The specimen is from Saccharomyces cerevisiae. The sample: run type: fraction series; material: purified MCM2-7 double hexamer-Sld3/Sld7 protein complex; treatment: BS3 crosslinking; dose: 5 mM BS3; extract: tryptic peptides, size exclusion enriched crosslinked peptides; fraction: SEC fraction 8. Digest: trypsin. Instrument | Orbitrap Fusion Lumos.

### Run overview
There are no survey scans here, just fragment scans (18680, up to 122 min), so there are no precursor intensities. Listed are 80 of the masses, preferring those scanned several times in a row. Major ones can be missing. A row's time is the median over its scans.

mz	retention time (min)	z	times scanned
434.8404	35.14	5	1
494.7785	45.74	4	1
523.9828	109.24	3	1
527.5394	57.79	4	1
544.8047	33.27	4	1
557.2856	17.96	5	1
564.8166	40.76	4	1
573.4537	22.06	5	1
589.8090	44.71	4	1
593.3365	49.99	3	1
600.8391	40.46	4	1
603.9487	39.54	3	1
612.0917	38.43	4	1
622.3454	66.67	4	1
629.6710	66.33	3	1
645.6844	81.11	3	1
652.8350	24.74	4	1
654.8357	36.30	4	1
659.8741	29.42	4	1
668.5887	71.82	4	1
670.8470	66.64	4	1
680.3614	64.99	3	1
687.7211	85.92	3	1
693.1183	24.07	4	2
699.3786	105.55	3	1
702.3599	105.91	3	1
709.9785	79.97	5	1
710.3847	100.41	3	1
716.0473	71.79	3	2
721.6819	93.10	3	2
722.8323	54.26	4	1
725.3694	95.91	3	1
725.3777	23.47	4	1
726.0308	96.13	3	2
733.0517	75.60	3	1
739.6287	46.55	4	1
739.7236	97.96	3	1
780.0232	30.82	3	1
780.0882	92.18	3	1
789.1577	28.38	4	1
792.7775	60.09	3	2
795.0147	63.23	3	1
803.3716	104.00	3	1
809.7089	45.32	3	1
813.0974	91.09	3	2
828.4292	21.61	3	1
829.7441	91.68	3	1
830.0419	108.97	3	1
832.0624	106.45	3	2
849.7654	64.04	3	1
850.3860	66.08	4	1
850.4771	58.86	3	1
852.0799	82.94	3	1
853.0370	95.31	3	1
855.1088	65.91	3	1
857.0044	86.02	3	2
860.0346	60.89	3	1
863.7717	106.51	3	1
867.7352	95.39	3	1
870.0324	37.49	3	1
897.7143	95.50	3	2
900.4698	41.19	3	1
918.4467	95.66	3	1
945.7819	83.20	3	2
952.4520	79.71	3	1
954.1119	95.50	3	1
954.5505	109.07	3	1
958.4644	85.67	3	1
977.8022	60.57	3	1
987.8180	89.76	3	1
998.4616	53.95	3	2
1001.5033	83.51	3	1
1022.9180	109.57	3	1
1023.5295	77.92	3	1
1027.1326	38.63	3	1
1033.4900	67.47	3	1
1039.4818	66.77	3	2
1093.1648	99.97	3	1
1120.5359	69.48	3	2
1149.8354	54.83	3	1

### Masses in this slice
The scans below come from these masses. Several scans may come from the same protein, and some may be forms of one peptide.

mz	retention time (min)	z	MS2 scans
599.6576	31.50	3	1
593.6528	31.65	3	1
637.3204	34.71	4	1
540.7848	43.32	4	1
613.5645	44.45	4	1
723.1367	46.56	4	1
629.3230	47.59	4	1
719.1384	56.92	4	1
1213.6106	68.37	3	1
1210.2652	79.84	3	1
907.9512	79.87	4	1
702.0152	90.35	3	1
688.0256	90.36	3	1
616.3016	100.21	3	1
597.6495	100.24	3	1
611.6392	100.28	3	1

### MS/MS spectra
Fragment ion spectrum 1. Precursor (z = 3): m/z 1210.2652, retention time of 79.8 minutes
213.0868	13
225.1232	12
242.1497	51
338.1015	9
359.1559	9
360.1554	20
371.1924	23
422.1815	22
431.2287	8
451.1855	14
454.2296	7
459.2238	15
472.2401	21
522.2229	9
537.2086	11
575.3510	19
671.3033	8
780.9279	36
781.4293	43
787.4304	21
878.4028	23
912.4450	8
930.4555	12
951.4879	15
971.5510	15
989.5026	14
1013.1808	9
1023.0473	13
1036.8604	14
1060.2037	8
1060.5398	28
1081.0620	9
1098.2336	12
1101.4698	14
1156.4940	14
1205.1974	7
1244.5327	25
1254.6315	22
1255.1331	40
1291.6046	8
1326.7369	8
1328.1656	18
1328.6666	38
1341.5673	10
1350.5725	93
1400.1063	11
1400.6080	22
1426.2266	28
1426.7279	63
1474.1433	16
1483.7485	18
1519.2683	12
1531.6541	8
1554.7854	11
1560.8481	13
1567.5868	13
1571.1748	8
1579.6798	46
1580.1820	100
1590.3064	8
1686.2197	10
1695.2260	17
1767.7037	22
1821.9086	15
Fragment ions:
mz,ion
575.3510,y5
787.4304,y7 +PD
971.5510,y9 +AL
1326.7369,y12 +QNI
1560.8481,y14 +PH
780.9279,y14++
1023.0473,y18++
1254.6315,y22++
1328.1656,y23++ +F
1426.2266,y25++ +PV
338.1015,b3 +C[Trioxidation]SV
451.1855,b4 +I
522.2229,b5 +A
781.4293,y14++ isotope
1255.1331,y22++ isotope
1328.6666,y23++ isotope
1426.7279,y25++ isotope
Peptide: C[Trioxidation]SVIAAANPVFGQYDVNRDPHQNIALPDSLLSR
Estimated confidence: tentative
From: DNA replication licensing factor MCM3 (MCM3, P24279), if the peptide is right

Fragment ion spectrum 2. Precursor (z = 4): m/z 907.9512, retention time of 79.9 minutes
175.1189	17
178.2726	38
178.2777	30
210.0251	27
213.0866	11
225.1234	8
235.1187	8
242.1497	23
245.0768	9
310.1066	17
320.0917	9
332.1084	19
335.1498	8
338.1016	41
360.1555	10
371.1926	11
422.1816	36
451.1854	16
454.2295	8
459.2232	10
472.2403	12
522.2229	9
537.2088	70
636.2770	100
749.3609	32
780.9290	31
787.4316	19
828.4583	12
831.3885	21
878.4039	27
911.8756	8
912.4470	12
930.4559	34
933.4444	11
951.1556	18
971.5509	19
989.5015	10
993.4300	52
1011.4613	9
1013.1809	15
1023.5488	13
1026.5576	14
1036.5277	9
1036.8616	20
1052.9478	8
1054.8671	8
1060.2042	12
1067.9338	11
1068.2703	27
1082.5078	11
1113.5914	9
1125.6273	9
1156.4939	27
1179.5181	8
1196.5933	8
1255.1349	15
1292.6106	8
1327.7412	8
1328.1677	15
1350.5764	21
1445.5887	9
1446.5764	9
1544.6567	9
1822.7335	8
Fragment ions:
mz,ion
175.1189,y1 +R
787.4316,y7
971.5509,y9 +AL
780.9290,y14++
1328.1677,y23++
951.1556,y25+++ +PV
1036.5277,y28+++ +AAN
1060.2042,y29+++ +A
338.1016,b3 +C[Trioxidation]SV
451.1854,b4 +I
522.2229,b5 +A
320.0917,b3-H2O
310.1066,a3
1036.8616,y28+++ isotope
Peptide: C[Trioxidation]SVIAAANPVFGQYDVNRDPHQNIALPDSLLSR
Estimated confidence: tentative
From: DNA replication licensing factor MCM3 (MCM3, P24279), if the peptide is right

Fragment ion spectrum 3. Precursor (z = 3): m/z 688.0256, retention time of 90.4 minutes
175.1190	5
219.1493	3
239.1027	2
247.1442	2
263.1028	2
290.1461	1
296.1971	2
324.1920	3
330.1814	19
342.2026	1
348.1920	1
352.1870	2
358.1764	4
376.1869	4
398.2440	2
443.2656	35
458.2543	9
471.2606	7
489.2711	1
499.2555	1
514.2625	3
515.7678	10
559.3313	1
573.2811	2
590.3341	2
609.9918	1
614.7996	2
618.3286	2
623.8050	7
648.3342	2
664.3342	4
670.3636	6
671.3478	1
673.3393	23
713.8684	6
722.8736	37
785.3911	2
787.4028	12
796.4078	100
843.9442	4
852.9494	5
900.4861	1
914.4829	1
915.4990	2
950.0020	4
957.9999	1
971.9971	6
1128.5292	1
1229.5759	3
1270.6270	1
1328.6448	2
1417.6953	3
Fragment ions: -
Peptide: no peptide assigned

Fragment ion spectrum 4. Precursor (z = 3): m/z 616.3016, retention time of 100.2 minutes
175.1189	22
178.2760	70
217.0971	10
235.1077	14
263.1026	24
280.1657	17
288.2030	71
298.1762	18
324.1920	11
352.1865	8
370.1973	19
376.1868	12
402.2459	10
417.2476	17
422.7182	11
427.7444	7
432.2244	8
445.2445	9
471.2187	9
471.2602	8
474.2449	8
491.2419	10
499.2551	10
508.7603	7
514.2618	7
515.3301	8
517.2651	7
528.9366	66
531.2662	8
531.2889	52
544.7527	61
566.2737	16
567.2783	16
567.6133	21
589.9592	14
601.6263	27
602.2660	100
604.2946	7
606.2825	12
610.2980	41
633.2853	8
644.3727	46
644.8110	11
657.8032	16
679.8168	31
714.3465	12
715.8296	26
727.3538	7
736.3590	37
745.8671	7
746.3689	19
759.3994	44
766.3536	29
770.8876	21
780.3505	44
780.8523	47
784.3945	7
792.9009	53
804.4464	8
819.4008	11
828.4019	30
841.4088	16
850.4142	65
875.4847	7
Fragment ions:
mz,ion
175.1189,y1 +R
288.2030,y2 +I
417.2476,y3 +E
531.2889,y4 +N
644.3727,y5 +I
759.3994,y6 +D
606.2825,y10++
679.8168,y11++ +F
736.3590,y12++ +L
491.2419,y12+++
792.9009,y13++ +L
528.9366,y13+++
850.4142,y14++ +D
567.2783,y14+++
263.1026,b2 +FD
376.1868,b3 +L
514.2618,y4-NH3
727.3538,y12-H2O++
784.3945,y13-NH3++
841.4088,y14-H2O++
471.2602,b4-H2O
235.1077,a2
610.2980,parent-H2O+++
567.6133,y14+++ isotope
Peptide: FDLLFVVTDDINEIR + a calcium ion in place of two protons (+37.947 Da) (site open)
Estimated confidence: fairly confident
From: DNA replication licensing factor MCM3 (MCM3, P24279)

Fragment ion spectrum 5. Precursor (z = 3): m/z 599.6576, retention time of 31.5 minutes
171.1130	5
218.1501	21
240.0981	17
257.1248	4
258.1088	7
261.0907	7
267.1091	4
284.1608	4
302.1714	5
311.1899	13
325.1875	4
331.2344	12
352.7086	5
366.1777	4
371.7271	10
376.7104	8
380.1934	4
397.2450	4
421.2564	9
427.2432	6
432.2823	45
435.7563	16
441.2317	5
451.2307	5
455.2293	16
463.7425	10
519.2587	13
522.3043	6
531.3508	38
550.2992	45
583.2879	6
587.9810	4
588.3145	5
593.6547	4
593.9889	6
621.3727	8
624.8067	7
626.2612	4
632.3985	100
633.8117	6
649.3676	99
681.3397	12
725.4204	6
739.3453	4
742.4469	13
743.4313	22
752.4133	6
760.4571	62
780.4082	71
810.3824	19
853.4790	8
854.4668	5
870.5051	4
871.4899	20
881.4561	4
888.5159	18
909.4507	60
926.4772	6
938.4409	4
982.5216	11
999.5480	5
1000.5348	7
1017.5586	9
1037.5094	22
Fragment ions:
mz,ion
218.1501,y2 +AK
331.2344,y3 +I
432.2823,y4 +T
531.3508,y5 +V
632.3985,y6 +T
760.4571,y7 +Q
888.5159,y8 +Q
1017.5586,y9 +E
171.1130,b2 +VA
421.2564,b4 +IH
550.2992,b5 +E
649.3676,b6 +V
325.1875,b6++
780.4082,b7 +M
909.4507,b8 +E
455.2293,b8++
1037.5094,b9 +Q
519.2587,b9++
583.2879,b10++ +Q
633.8117,b11++ +T
742.4469,y7-H2O
743.4313,y7-NH3
371.7271,y7-H2O++
870.5051,y8-H2O
871.4899,y8-NH3
435.7563,y8-H2O++
999.5480,y9-H2O
1000.5348,y9-NH3
624.8067,b11-H2O++
522.3043,a5
621.3727,a6
752.4133,a7
881.4561,a8
593.6547,parent-H2O+++
240.0981,internal-EQ-H2O
257.1248,internal-QQ
258.1088,internal-EQ
261.0907,internal-ME
267.1091,internal-HE
284.1608,internal-TVT-H2O
302.1714,internal-TVT
366.1777,internal-HEV
380.1934,internal-IHE
451.2307,internal-AIHE
593.9889,parent-H2O+++ isotope
Peptide: VAIHEVMEQQTVTIAK
Estimated confidence: confident
From: DNA replication licensing factor MCM3 (MCM3, P24279)

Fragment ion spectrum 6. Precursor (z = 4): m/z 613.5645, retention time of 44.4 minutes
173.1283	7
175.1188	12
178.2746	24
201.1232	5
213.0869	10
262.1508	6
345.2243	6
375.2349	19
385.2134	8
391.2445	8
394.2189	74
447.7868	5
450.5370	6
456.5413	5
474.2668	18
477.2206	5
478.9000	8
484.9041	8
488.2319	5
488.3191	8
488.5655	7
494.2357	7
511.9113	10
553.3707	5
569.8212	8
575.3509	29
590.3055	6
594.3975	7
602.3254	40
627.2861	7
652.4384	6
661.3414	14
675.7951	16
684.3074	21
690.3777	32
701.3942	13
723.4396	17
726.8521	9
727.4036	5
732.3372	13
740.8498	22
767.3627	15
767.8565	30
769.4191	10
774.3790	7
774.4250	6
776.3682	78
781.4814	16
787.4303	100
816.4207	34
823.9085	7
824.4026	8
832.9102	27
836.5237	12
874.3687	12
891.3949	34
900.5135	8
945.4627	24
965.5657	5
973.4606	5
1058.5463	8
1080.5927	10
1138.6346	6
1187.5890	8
Fragment ions:
mz,ion
175.1188,y1 +R
262.1508,y2 +S
375.2349,y3 +L
488.3191,y4 +L
575.3509,y5 +S
690.3777,y6 +D
787.4303,y7 +P
394.2189,y7++
900.5135,y8 +L
776.3682,b6
891.3949,b7 +D
627.2861,b10++ +PHQ
684.3074,b11++ +N
456.5413,b11+++
740.8498,b12++ +I
494.2357,b12+++
832.9102,b14++ +AL
769.4191,y7-H2O
385.2134,y7-H2O++
874.3687,b7-NH3
675.7951,b11-NH3++
732.3372,b12-NH3++
767.3627,b13-H2O++
767.8565,b13-NH3++
823.9085,b14-H2O++
824.4026,b14-NH3++
973.4606,b17-H2O++
173.1283,internal-SL-CO
201.1232,internal-SL
213.0869,internal-DP
477.2206,internal-PHQN
590.3055,internal-PHQNI
661.3414,internal-PHQNIA
Peptide: QYDVNRDPHQNIALPDSLLSR
Estimated confidence: confident
From: DNA replication licensing factor MCM3 (MCM3, P24279)

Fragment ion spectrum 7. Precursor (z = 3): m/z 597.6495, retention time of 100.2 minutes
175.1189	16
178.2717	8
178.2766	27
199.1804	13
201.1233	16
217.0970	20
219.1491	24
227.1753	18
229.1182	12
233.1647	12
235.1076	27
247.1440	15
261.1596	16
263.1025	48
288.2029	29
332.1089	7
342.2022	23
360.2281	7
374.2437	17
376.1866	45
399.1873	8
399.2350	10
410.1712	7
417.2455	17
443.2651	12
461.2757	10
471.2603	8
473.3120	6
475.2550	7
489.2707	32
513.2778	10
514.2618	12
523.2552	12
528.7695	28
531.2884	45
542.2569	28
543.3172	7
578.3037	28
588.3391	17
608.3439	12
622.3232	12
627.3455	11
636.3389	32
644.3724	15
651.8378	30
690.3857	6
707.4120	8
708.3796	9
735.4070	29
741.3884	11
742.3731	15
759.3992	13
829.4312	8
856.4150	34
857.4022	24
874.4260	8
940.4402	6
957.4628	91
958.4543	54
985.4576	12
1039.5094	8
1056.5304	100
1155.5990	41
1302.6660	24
Compared with scan 4, this peptide measures about 55.96 Da lighter. The peaks in common include that scan's b2, b3, y1, y2, y3, y4, y5 and y6. Shifted by that mass, divided by the ion's charge: scan 4's y10++ to 578.3037, y11++ to 651.8378, y12++ to 708.3796.
Fragment ions:
mz,ion
175.1189,y1 +R
288.2029,y2 +I
417.2455,y3 +E
531.2884,y4 +N
644.3724,y5 +I
759.3992,y6 +D
874.4260,y7 +D
957.4628,y8 +T[Dehydrated]
1056.5304,y9 +V
528.7695,y9++
1155.5990,y10 +V
578.3037,y10++
1302.6660,y11 +F
651.8378,y11++
708.3796,y12++ +L
263.1025,b2 +FD
376.1866,b3 +L
489.2707,b4 +L
636.3389,b5 +F
735.4070,b6 +V
399.2350,y3-H2O
513.2778,y4-H2O
514.2618,y4-NH3
627.3455,y5-NH3
741.3884,y6-H2O
742.3731,y6-NH3
856.4150,y7-H2O
857.4022,y7-NH3
940.4402,y8-NH3
1039.5094,y9-NH3
471.2603,b4-H2O
235.1076,a2
461.2757,a4
608.3439,a5
707.4120,a6
199.1804,internal-LL-CO
201.1233,internal-DL-CO
219.1491,internal-FV-CO
227.1753,internal-LL
229.1182,internal-DL
233.1647,internal-LF-CO
247.1440,internal-FV
261.1596,internal-LF
342.2022,internal-DLL
360.2281,internal-LFV
374.2437,internal-LLF
473.3120,internal-LLFV
Peptide: FDLLFVVT[Dehydrated]DDINEIR
Estimated confidence: leaning
Other candidates: FDLLFVVTD[Dehydrated]DINEIR (doubtful)
From: DNA replication licensing factor MCM3 (MCM3, P24279)

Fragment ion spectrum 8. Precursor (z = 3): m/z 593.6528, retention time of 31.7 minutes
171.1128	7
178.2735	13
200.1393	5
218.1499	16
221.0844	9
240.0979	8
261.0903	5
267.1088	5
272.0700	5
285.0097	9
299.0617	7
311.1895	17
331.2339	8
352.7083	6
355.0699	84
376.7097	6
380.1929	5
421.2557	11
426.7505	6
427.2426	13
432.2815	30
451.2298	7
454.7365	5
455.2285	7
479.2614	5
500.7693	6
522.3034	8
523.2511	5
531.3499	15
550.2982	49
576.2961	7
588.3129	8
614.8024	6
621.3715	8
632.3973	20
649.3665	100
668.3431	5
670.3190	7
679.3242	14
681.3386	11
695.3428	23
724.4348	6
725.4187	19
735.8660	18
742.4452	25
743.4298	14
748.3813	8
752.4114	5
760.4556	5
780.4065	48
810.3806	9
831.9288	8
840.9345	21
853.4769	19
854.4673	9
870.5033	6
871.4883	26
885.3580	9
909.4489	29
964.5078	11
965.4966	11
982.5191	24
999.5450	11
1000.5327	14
Fragment ions: -
Peptide: no reliable match

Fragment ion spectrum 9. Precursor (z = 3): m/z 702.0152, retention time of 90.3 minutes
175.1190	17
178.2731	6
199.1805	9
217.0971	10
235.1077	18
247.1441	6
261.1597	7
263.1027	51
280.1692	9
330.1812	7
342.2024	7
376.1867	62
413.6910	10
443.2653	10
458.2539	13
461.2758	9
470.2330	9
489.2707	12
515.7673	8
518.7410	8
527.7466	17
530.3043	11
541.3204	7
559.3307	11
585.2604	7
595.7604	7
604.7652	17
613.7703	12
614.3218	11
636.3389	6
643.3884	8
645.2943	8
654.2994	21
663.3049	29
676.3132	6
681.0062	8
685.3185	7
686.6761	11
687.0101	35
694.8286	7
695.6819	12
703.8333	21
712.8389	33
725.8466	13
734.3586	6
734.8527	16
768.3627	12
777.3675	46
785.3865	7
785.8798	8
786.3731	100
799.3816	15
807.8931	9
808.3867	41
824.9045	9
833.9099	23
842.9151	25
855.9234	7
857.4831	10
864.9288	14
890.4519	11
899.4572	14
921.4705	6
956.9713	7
Compared with scan 4, the neutral mass is about 257.14 Da heavier. Recurring here: that scan's b2, b3 and y1. Moved by the same mass, divided by the ion's charge: that scan's y10++ to 734.8527 (y12++ here), y11++ to 808.3867 (y13++ here), y12++ to 864.9288 (y14++ here), y13++ to 921.4705 (y15++ here).
Fragment ions:
mz,ion
175.1190,y1 +R
559.3307,y4 +IRD
280.1692,y4++
413.6910,y6++ +NE[Cation:Al]
470.2330,y7++ +I
527.7466,y8++ +D
585.2604,y9++ +D
685.3185,y11++ +VT
734.8527,y12++ +V
808.3867,y13++ +F
864.9288,y14++ +L
921.4705,y15++ +L
263.1027,b2 +FD
376.1867,b3 +L
489.2707,b4 +L
636.3389,b5 +F
541.3204,y4-H2O
518.7410,y8-H2O++
676.3132,y11-H2O++
725.8466,y12-H2O++
799.3816,y13-H2O++
855.9234,y14-H2O++
235.1077,a2
461.2758,a4
342.2024,internal-DLL
Peptide: FDLLFVVTDDINEIRDR + an aluminium ion in place of three protons (+23.958 Da) (site open)
Estimated confidence: fairly confident
From: DNA replication licensing factor MCM3 (MCM3, P24279)

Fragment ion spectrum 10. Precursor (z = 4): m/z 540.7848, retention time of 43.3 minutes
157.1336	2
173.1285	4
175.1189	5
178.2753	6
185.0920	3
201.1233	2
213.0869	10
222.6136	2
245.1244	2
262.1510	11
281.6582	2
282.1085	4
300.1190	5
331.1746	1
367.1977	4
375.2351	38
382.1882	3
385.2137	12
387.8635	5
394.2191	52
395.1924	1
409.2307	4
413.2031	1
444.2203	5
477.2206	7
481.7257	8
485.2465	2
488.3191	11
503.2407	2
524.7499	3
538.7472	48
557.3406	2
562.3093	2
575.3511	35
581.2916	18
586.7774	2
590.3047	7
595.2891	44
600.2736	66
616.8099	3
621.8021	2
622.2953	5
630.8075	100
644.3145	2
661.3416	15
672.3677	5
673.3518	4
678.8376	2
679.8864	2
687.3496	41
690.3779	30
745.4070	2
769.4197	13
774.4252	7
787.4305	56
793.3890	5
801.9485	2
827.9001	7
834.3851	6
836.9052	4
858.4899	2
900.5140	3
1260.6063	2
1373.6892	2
Relative to scan 6, the neutral mass is about 291.12 Da lighter. The peaks in common include that scan's y2, y3, y4, y5, y6, y7, y7++ and y8. Moved by the same mass, divided by the ion's charge: that scan's b6 to 485.2465 (b4 here), b7 to 600.2736 (b5 here), b10++ to 481.7257 (b8++ here), b11++ to 538.7472 (b9++ here), b12++ to 595.2891 (b10++ here).
Fragment ions:
mz,ion
175.1189,y1 +R
262.1510,y2 +S
375.2351,y3 +L
488.3191,y4 +L
575.3511,y5 +S
690.3779,y6 +D
787.4305,y7 +P
394.2191,y7++
900.5140,y8 +L
485.2465,b4
600.2736,b5 +D
834.3851,b7 +PH
481.7257,b8++ +Q
538.7472,b9++ +N
595.2891,b10++ +I
1260.6063,b11 +A
630.8075,b11++
1373.6892,b12 +L
687.3496,b12++
793.3890,b14++ +PD
836.9052,b15++ +S
245.1244,y2-NH3
557.3406,y5-H2O
672.3677,y6-H2O
673.3518,y6-NH3
769.4197,y7-H2O
385.2137,y7-H2O++
586.7774,b10-NH3++
621.8021,b11-H2O++
622.2953,b11-NH3++
678.8376,b12-NH3++
827.9001,b15-H2O++
173.1285,internal-SL-CO
185.0920,internal-DP-CO
201.1233,internal-SL
213.0869,internal-DP
282.1085,internal-PDS-H2O
300.1190,internal-PDS
413.2031,internal-LPDS
477.2206,internal-PHQN
590.3047,internal-PHQNI
661.3416,internal-PHQNIA
Peptide: DVNRDPHQNIALPDSLLSR
Estimated confidence: confident
From: DNA replication licensing factor MCM3 (MCM3, P24279)

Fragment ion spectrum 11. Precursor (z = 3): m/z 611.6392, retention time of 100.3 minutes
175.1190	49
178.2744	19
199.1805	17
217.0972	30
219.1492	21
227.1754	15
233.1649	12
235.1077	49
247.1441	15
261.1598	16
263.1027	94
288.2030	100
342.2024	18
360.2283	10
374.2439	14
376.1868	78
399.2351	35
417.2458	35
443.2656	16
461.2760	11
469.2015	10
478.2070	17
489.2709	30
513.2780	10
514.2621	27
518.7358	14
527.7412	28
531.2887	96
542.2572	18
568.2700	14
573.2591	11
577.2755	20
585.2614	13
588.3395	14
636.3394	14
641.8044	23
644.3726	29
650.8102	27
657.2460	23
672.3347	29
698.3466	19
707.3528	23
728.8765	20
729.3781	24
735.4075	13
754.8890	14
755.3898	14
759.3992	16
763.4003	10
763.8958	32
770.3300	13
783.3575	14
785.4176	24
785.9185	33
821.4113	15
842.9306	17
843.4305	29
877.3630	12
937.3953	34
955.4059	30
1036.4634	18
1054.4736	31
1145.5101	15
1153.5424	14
Relative to scan 9, the neutral mass is about 271.13 Da lighter. The peaks in common include scan 9's b2, b3, b4, b5 and y1. Moved by the same mass: that scan's y4 to 288.2030 (y2 here).
Fragment ions:
mz,ion
175.1190,y1 +R
288.2030,y2 +I
417.2458,y3 +E
531.2887,y4 +N
644.3726,y5 +I
759.3992,y6 +D
263.1027,b2 +FD
376.1868,b3 +L
489.2709,b4 +L
636.3394,b5 +F
735.4075,b6 +V
399.2351,y3-H2O
513.2780,y4-H2O
514.2621,y4-NH3
235.1077,a2
461.2760,a4
199.1805,internal-LL-CO
219.1492,internal-FV-CO
227.1754,internal-LL
233.1649,internal-LF-CO
247.1441,internal-FV
261.1598,internal-LF
342.2024,internal-DLL
360.2283,internal-LFV
374.2439,internal-LLF
Peptide: FDLLFVVTDDINEIR plus an aluminium ion in place of three protons (+23.958 Da), site not determined
Estimated confidence: fairly confident
From: DNA replication licensing factor MCM3 (MCM3, P24279)

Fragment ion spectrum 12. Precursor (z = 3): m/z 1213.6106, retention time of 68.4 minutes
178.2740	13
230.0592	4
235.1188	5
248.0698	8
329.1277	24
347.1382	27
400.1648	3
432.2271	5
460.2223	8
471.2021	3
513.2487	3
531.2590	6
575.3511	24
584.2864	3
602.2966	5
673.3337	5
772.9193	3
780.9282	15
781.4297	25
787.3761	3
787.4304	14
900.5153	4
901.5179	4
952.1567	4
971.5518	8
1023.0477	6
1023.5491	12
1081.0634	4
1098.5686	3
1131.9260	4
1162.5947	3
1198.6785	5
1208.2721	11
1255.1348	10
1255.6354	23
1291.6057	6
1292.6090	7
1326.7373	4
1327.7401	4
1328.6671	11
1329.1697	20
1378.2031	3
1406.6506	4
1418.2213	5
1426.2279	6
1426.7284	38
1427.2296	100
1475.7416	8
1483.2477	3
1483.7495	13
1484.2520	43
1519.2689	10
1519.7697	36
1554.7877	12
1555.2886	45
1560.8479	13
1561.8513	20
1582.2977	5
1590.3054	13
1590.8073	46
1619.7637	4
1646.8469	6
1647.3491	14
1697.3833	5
Fragment ions:
mz,ion
575.3511,y5
787.4304,y7 +PD
900.5153,y8 +L
971.5518,y9 +A
1198.6785,y11 +NI
1327.7401,y12 +Q[Deamidated]
1561.8513,y14 +PH
781.4297,y14++
1023.5491,y18++
1081.0634,y19++ +D
1162.5947,y20++ +Y
1255.1348,y22++ +GQ
1328.6671,y23++ +F
1378.2031,y24++ +V
1426.7284,y25++ +P
1483.7495,y26++ +N
1519.2689,y27++ +A
1554.7877,y28++ +A
1590.3054,y29++ +A
1646.8469,y30++ +I
248.0698,b2 +C[Carbamidomethyl]S
347.1382,b3 +V
460.2223,b4 +I
531.2590,b5 +A
602.2966,b6 +A
673.3337,b7 +A
787.3761,b8 +N
772.9193,y14-NH3++
1418.2213,y25-NH3++
230.0592,b2-H2O
329.1277,b3-H2O
513.2487,b5-H2O
584.2864,b6-H2O
432.2271,a4
235.1188,internal-PH
901.5179,y8 isotope
1255.6354,y22++ isotope
1329.1697,y23++ isotope
1427.2296,y25++ isotope
1484.2520,y26++ isotope
1590.8073,y29++ isotope
1647.3491,y30++ isotope
Peptide: C[Carbamidomethyl]SVIAAANPVFGQYDVNRDPHQ[Deamidated]NIALPDSLLSR
Estimated confidence: tentative
Other candidates: C[Carbamidomethyl]SVIAAANPVFGQYDVN[Deamidated]RDPHQNIALPDSLLSR (tentative)
From: DNA replication licensing factor MCM3 (MCM3, P24279)

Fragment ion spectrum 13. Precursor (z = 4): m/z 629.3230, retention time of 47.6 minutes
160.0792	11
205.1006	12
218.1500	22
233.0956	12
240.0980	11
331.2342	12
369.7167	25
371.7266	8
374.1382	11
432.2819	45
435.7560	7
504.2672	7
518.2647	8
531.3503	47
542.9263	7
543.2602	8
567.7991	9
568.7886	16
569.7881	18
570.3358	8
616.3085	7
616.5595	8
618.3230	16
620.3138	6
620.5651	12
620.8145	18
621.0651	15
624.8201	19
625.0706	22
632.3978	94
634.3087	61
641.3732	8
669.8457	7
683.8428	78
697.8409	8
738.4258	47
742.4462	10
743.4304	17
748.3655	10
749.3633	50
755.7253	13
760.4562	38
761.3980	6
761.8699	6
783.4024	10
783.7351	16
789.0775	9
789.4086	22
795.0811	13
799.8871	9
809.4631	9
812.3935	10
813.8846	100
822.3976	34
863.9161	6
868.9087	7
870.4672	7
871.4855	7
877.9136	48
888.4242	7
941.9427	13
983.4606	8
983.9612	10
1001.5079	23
Against scan 5, the neutral mass is about 717.31 Da heavier. Recurring here: scan 5's y2, y3, y4, y5, y6 and y7. Moved by the same mass, divided by the ion's charge: that scan's b2 to 888.4242 (b8 here), b6++ to 683.8428 (b12++ here), b8++ to 813.8846 (b14++ here), b9++ to 877.9136 (b15++ here), b10++ to 941.9427 (b16++ here).
Fragment ions:
mz,ion
218.1500,y2 +AK
331.2342,y3 +I
432.2819,y4 +T
531.3503,y5 +V
632.3978,y6 +T
760.4562,y7 +Q
761.3980,y20+++
795.0811,y21+++ +T
233.0956,b2 +MT
888.4242,b8
1001.5079,b9 +I
569.7881,b10++ +H
634.3087,b11++ +E
683.8428,b12++ +V
749.3633,b13++ +M
813.8846,b14++ +E
542.9263,b14+++
877.9136,b15++ +Q
941.9427,b16++ +Q
742.4462,y7-H2O
743.4304,y7-NH3
371.7266,y7-H2O++
871.4855,y8-NH3
435.7560,y8-H2O++
868.9087,b15-H2O++
983.4606,b17-H2O++
983.9612,b17-NH3++
205.1006,a2
624.8201,parent-H2O++++
625.0706,parent-NH3++++
543.2602,b14+++ isotope
Peptide: MTDVDRVAIHEVMEQQTVTIAK
Estimated confidence: confident
From: DNA replication licensing factor MCM3 (MCM3, P24279)

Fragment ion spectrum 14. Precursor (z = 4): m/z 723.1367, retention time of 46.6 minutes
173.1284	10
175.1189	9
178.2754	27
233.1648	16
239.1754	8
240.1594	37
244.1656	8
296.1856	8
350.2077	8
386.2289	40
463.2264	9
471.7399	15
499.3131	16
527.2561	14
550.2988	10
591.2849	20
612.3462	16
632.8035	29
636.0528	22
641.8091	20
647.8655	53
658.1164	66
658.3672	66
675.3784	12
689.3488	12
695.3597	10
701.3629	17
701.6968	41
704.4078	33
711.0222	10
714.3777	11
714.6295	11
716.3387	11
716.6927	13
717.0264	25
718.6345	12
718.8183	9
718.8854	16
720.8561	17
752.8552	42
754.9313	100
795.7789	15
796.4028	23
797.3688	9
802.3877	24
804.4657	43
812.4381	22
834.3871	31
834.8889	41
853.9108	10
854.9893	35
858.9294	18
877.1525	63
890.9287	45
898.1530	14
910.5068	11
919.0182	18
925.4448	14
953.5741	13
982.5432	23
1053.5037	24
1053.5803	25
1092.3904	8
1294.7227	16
Fragment ions:
mz,ion
175.1189,y1 +R
675.3784,y6
812.4381,y7 +H
982.5432,y9 +GI
1053.5803,y10 +A
612.3462,y11++ +K[Acetyl]
1294.7227,y12 +A
647.8655,y12++
704.4078,y13++ +I
754.9313,y14++ +T
804.4657,y15++ +V
854.9893,y16++ +T
919.0182,y17++ +Q
550.2988,b5
796.4028,b7 +VM[Oxidation]
925.4448,b8 +E
463.2264,b8++
1053.5037,b9 +Q
527.2561,b9++
591.2849,b10++ +Q
641.8091,b11++ +T
910.5068,y17-NH3++
632.8035,b11-H2O++
718.6345,parent-H2O++++
718.8854,parent-NH3++++
Peptide: VAIHEVM[Oxidation]EQQTVTIAK[Acetyl]AGIHTTLNAR
Estimated confidence: fairly confident
From: DNA replication licensing factor MCM3 (MCM3, P24279)

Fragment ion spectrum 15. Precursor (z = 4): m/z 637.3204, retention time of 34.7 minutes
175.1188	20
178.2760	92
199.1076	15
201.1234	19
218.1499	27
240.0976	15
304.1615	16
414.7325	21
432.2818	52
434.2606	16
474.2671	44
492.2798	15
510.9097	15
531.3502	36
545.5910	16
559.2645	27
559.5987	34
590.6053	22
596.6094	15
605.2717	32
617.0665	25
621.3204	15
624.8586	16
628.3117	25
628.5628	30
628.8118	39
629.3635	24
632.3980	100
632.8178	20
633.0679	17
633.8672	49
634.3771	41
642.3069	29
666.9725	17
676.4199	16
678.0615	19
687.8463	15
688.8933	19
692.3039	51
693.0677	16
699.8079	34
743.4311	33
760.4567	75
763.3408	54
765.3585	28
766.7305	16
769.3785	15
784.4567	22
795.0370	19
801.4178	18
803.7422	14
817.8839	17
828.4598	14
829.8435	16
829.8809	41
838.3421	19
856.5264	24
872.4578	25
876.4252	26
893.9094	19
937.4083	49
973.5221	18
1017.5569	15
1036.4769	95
Against scan 13, the neutral mass is about 31.99 Da heavier. Shared peaks include that scan's y2, y4, y5, y6 and y7. Shifted by that mass, divided by the ion's charge: scan 13's b13++ to 765.3585, b14++ to 829.8809, b15++ to 893.9094.
Fragment ions:
mz,ion
218.1499,y2 +AK
432.2818,y4 +TI
531.3502,y5 +V
632.3980,y6 +T
760.4567,y7 +Q
1017.5569,y9 +EQ
766.7305,y20+++
642.3069,b11++
765.3585,b13++ +VM[Oxidation]
829.8809,b14++ +E
893.9094,b15++ +Q
201.1234,y2-NH3
743.4311,y7-NH3
687.8463,y12-H2O++
621.3204,parent-CH4SO++++
632.8178,parent-H2O++++
633.0679,parent-NH3++++
Peptide: M[Oxidation]TDVDRVAIHEVM[Oxidation]EQQTVTIAK
Estimated confidence: fairly confident
From: DNA replication licensing factor MCM3 (MCM3, P24279)

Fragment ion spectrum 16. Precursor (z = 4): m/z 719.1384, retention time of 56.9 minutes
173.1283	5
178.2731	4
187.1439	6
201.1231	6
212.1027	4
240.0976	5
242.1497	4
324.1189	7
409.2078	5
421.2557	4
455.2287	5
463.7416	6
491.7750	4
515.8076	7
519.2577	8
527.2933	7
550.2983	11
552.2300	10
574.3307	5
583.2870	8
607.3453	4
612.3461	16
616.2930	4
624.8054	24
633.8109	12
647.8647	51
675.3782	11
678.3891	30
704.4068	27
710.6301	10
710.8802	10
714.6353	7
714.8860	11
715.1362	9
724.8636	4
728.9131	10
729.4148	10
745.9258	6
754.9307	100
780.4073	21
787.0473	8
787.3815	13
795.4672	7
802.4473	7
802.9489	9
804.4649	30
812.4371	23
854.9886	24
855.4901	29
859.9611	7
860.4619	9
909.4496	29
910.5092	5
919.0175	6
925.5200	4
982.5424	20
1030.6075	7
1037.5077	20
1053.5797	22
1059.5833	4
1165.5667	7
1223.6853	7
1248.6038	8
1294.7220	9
Against scan 14, the neutral mass is about 15.99 Da lighter. The peaks in common include that scan's y11++, y12, y12++, y13++, y14++, y15++, y16++ and y17++. Shifted by that mass, divided by the ion's charge: scan 14's b7 to 780.4073, b8 to 909.4496, b8++ to 455.2287, b9 to 1037.5077, b9++ to 519.2577.
Fragment ions:
mz,ion
574.3307,y5
675.3782,y6 +T
812.4371,y7 +H
925.5200,y8 +I
982.5424,y9 +G
491.7750,y9++
1053.5797,y10 +A
527.2933,y10++
1223.6853,y11 +K[Acetyl]
612.3461,y11++
1294.7220,y12 +A
647.8647,y12++
704.4068,y13++ +I
754.9307,y14++ +T
804.4649,y15++ +V
854.9886,y16++ +T
919.0175,y17++ +Q
421.2557,b4
550.2983,b5 +E
780.4073,b7 +VM
909.4496,b8 +E
455.2287,b8++
1037.5077,b9 +Q
519.2577,b9++
1165.5667,b10 +Q
583.2870,b10++
633.8109,b11++ +T
745.9258,y14-H2O++
795.4672,y15-H2O++
910.5092,y17-NH3++
1248.6038,b11-H2O
624.8054,b11-H2O++
724.8636,b13-H2O++
714.6353,parent-H2O++++
714.8860,parent-NH3++++
173.1283,internal-TV-CO
201.1231,internal-TV
242.1497,internal-AK[Acetyl]
715.1362,parent-NH3++++ isotope
855.4901,y16++ isotope
Peptide: VAIHEVMEQQTVTIAK[Acetyl]AGIHTTLNAR
Estimated confidence: fairly confident
From: DNA replication licensing factor MCM3 (MCM3, P24279)

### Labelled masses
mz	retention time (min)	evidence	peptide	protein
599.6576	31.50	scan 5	VAIHEVMEQQTVTIAK	MCM3
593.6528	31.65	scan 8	no label	-
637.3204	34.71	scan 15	M[Oxidation]TDVDRVAIHEVM[Oxidation]EQQTVTIAK	MCM3
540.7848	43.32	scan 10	DVNRDPHQNIALPDSLLSR	MCM3
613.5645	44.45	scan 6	QYDVNRDPHQNIALPDSLLSR	MCM3
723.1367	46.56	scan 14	VAIHEVM[Oxidation]EQQTVTIAK[Acetyl]AGIHTTLNAR	MCM3
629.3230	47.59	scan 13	MTDVDRVAIHEVMEQQTVTIAK	MCM3
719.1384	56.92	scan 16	VAIHEVMEQQTVTIAK[Acetyl]AGIHTTLNAR	MCM3
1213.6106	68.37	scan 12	C[Carbamidomethyl]SVIAAANPVFGQYDVNRDPHQ[Deamidated]NIALPDSLLSR (site uncertain)	MCM3
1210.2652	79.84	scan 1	C[Trioxidation]SVIAAANPVFGQYDVNRDPHQNIALPDSLLSR (only a guess)	MCM3, if the peptide is right
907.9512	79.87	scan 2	C[Trioxidation]SVIAAANPVFGQYDVNRDPHQNIALPDSLLSR (only a guess)	MCM3, if the peptide is right
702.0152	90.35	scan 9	FDLLFVVTDDINEIRDR + an aluminium ion in place of three protons (+23.958 Da) (site open)	MCM3
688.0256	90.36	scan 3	no label	-
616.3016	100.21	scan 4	FDLLFVVTDDINEIR with a calcium ion in place of two protons (+37.947 Da); the site is not settled	MCM3
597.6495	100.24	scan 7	FDLLFVVT[Dehydrated]DDINEIR (site uncertain)	MCM3
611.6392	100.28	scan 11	FDLLFVVTDDINEIR with an aluminium ion in place of three protons (+23.958 Da); the site is not settled	MCM3

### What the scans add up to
- Scans 4, 5, 6, 7, 9, 10, 11, 12, 13, 14, 15 and 16: 8 peptides of DNA replication licensing factor MCM3 (MCM3, P24279). These scans cover residues 478-559 of its 971 residues. Scans 1 and 2 may belong here too.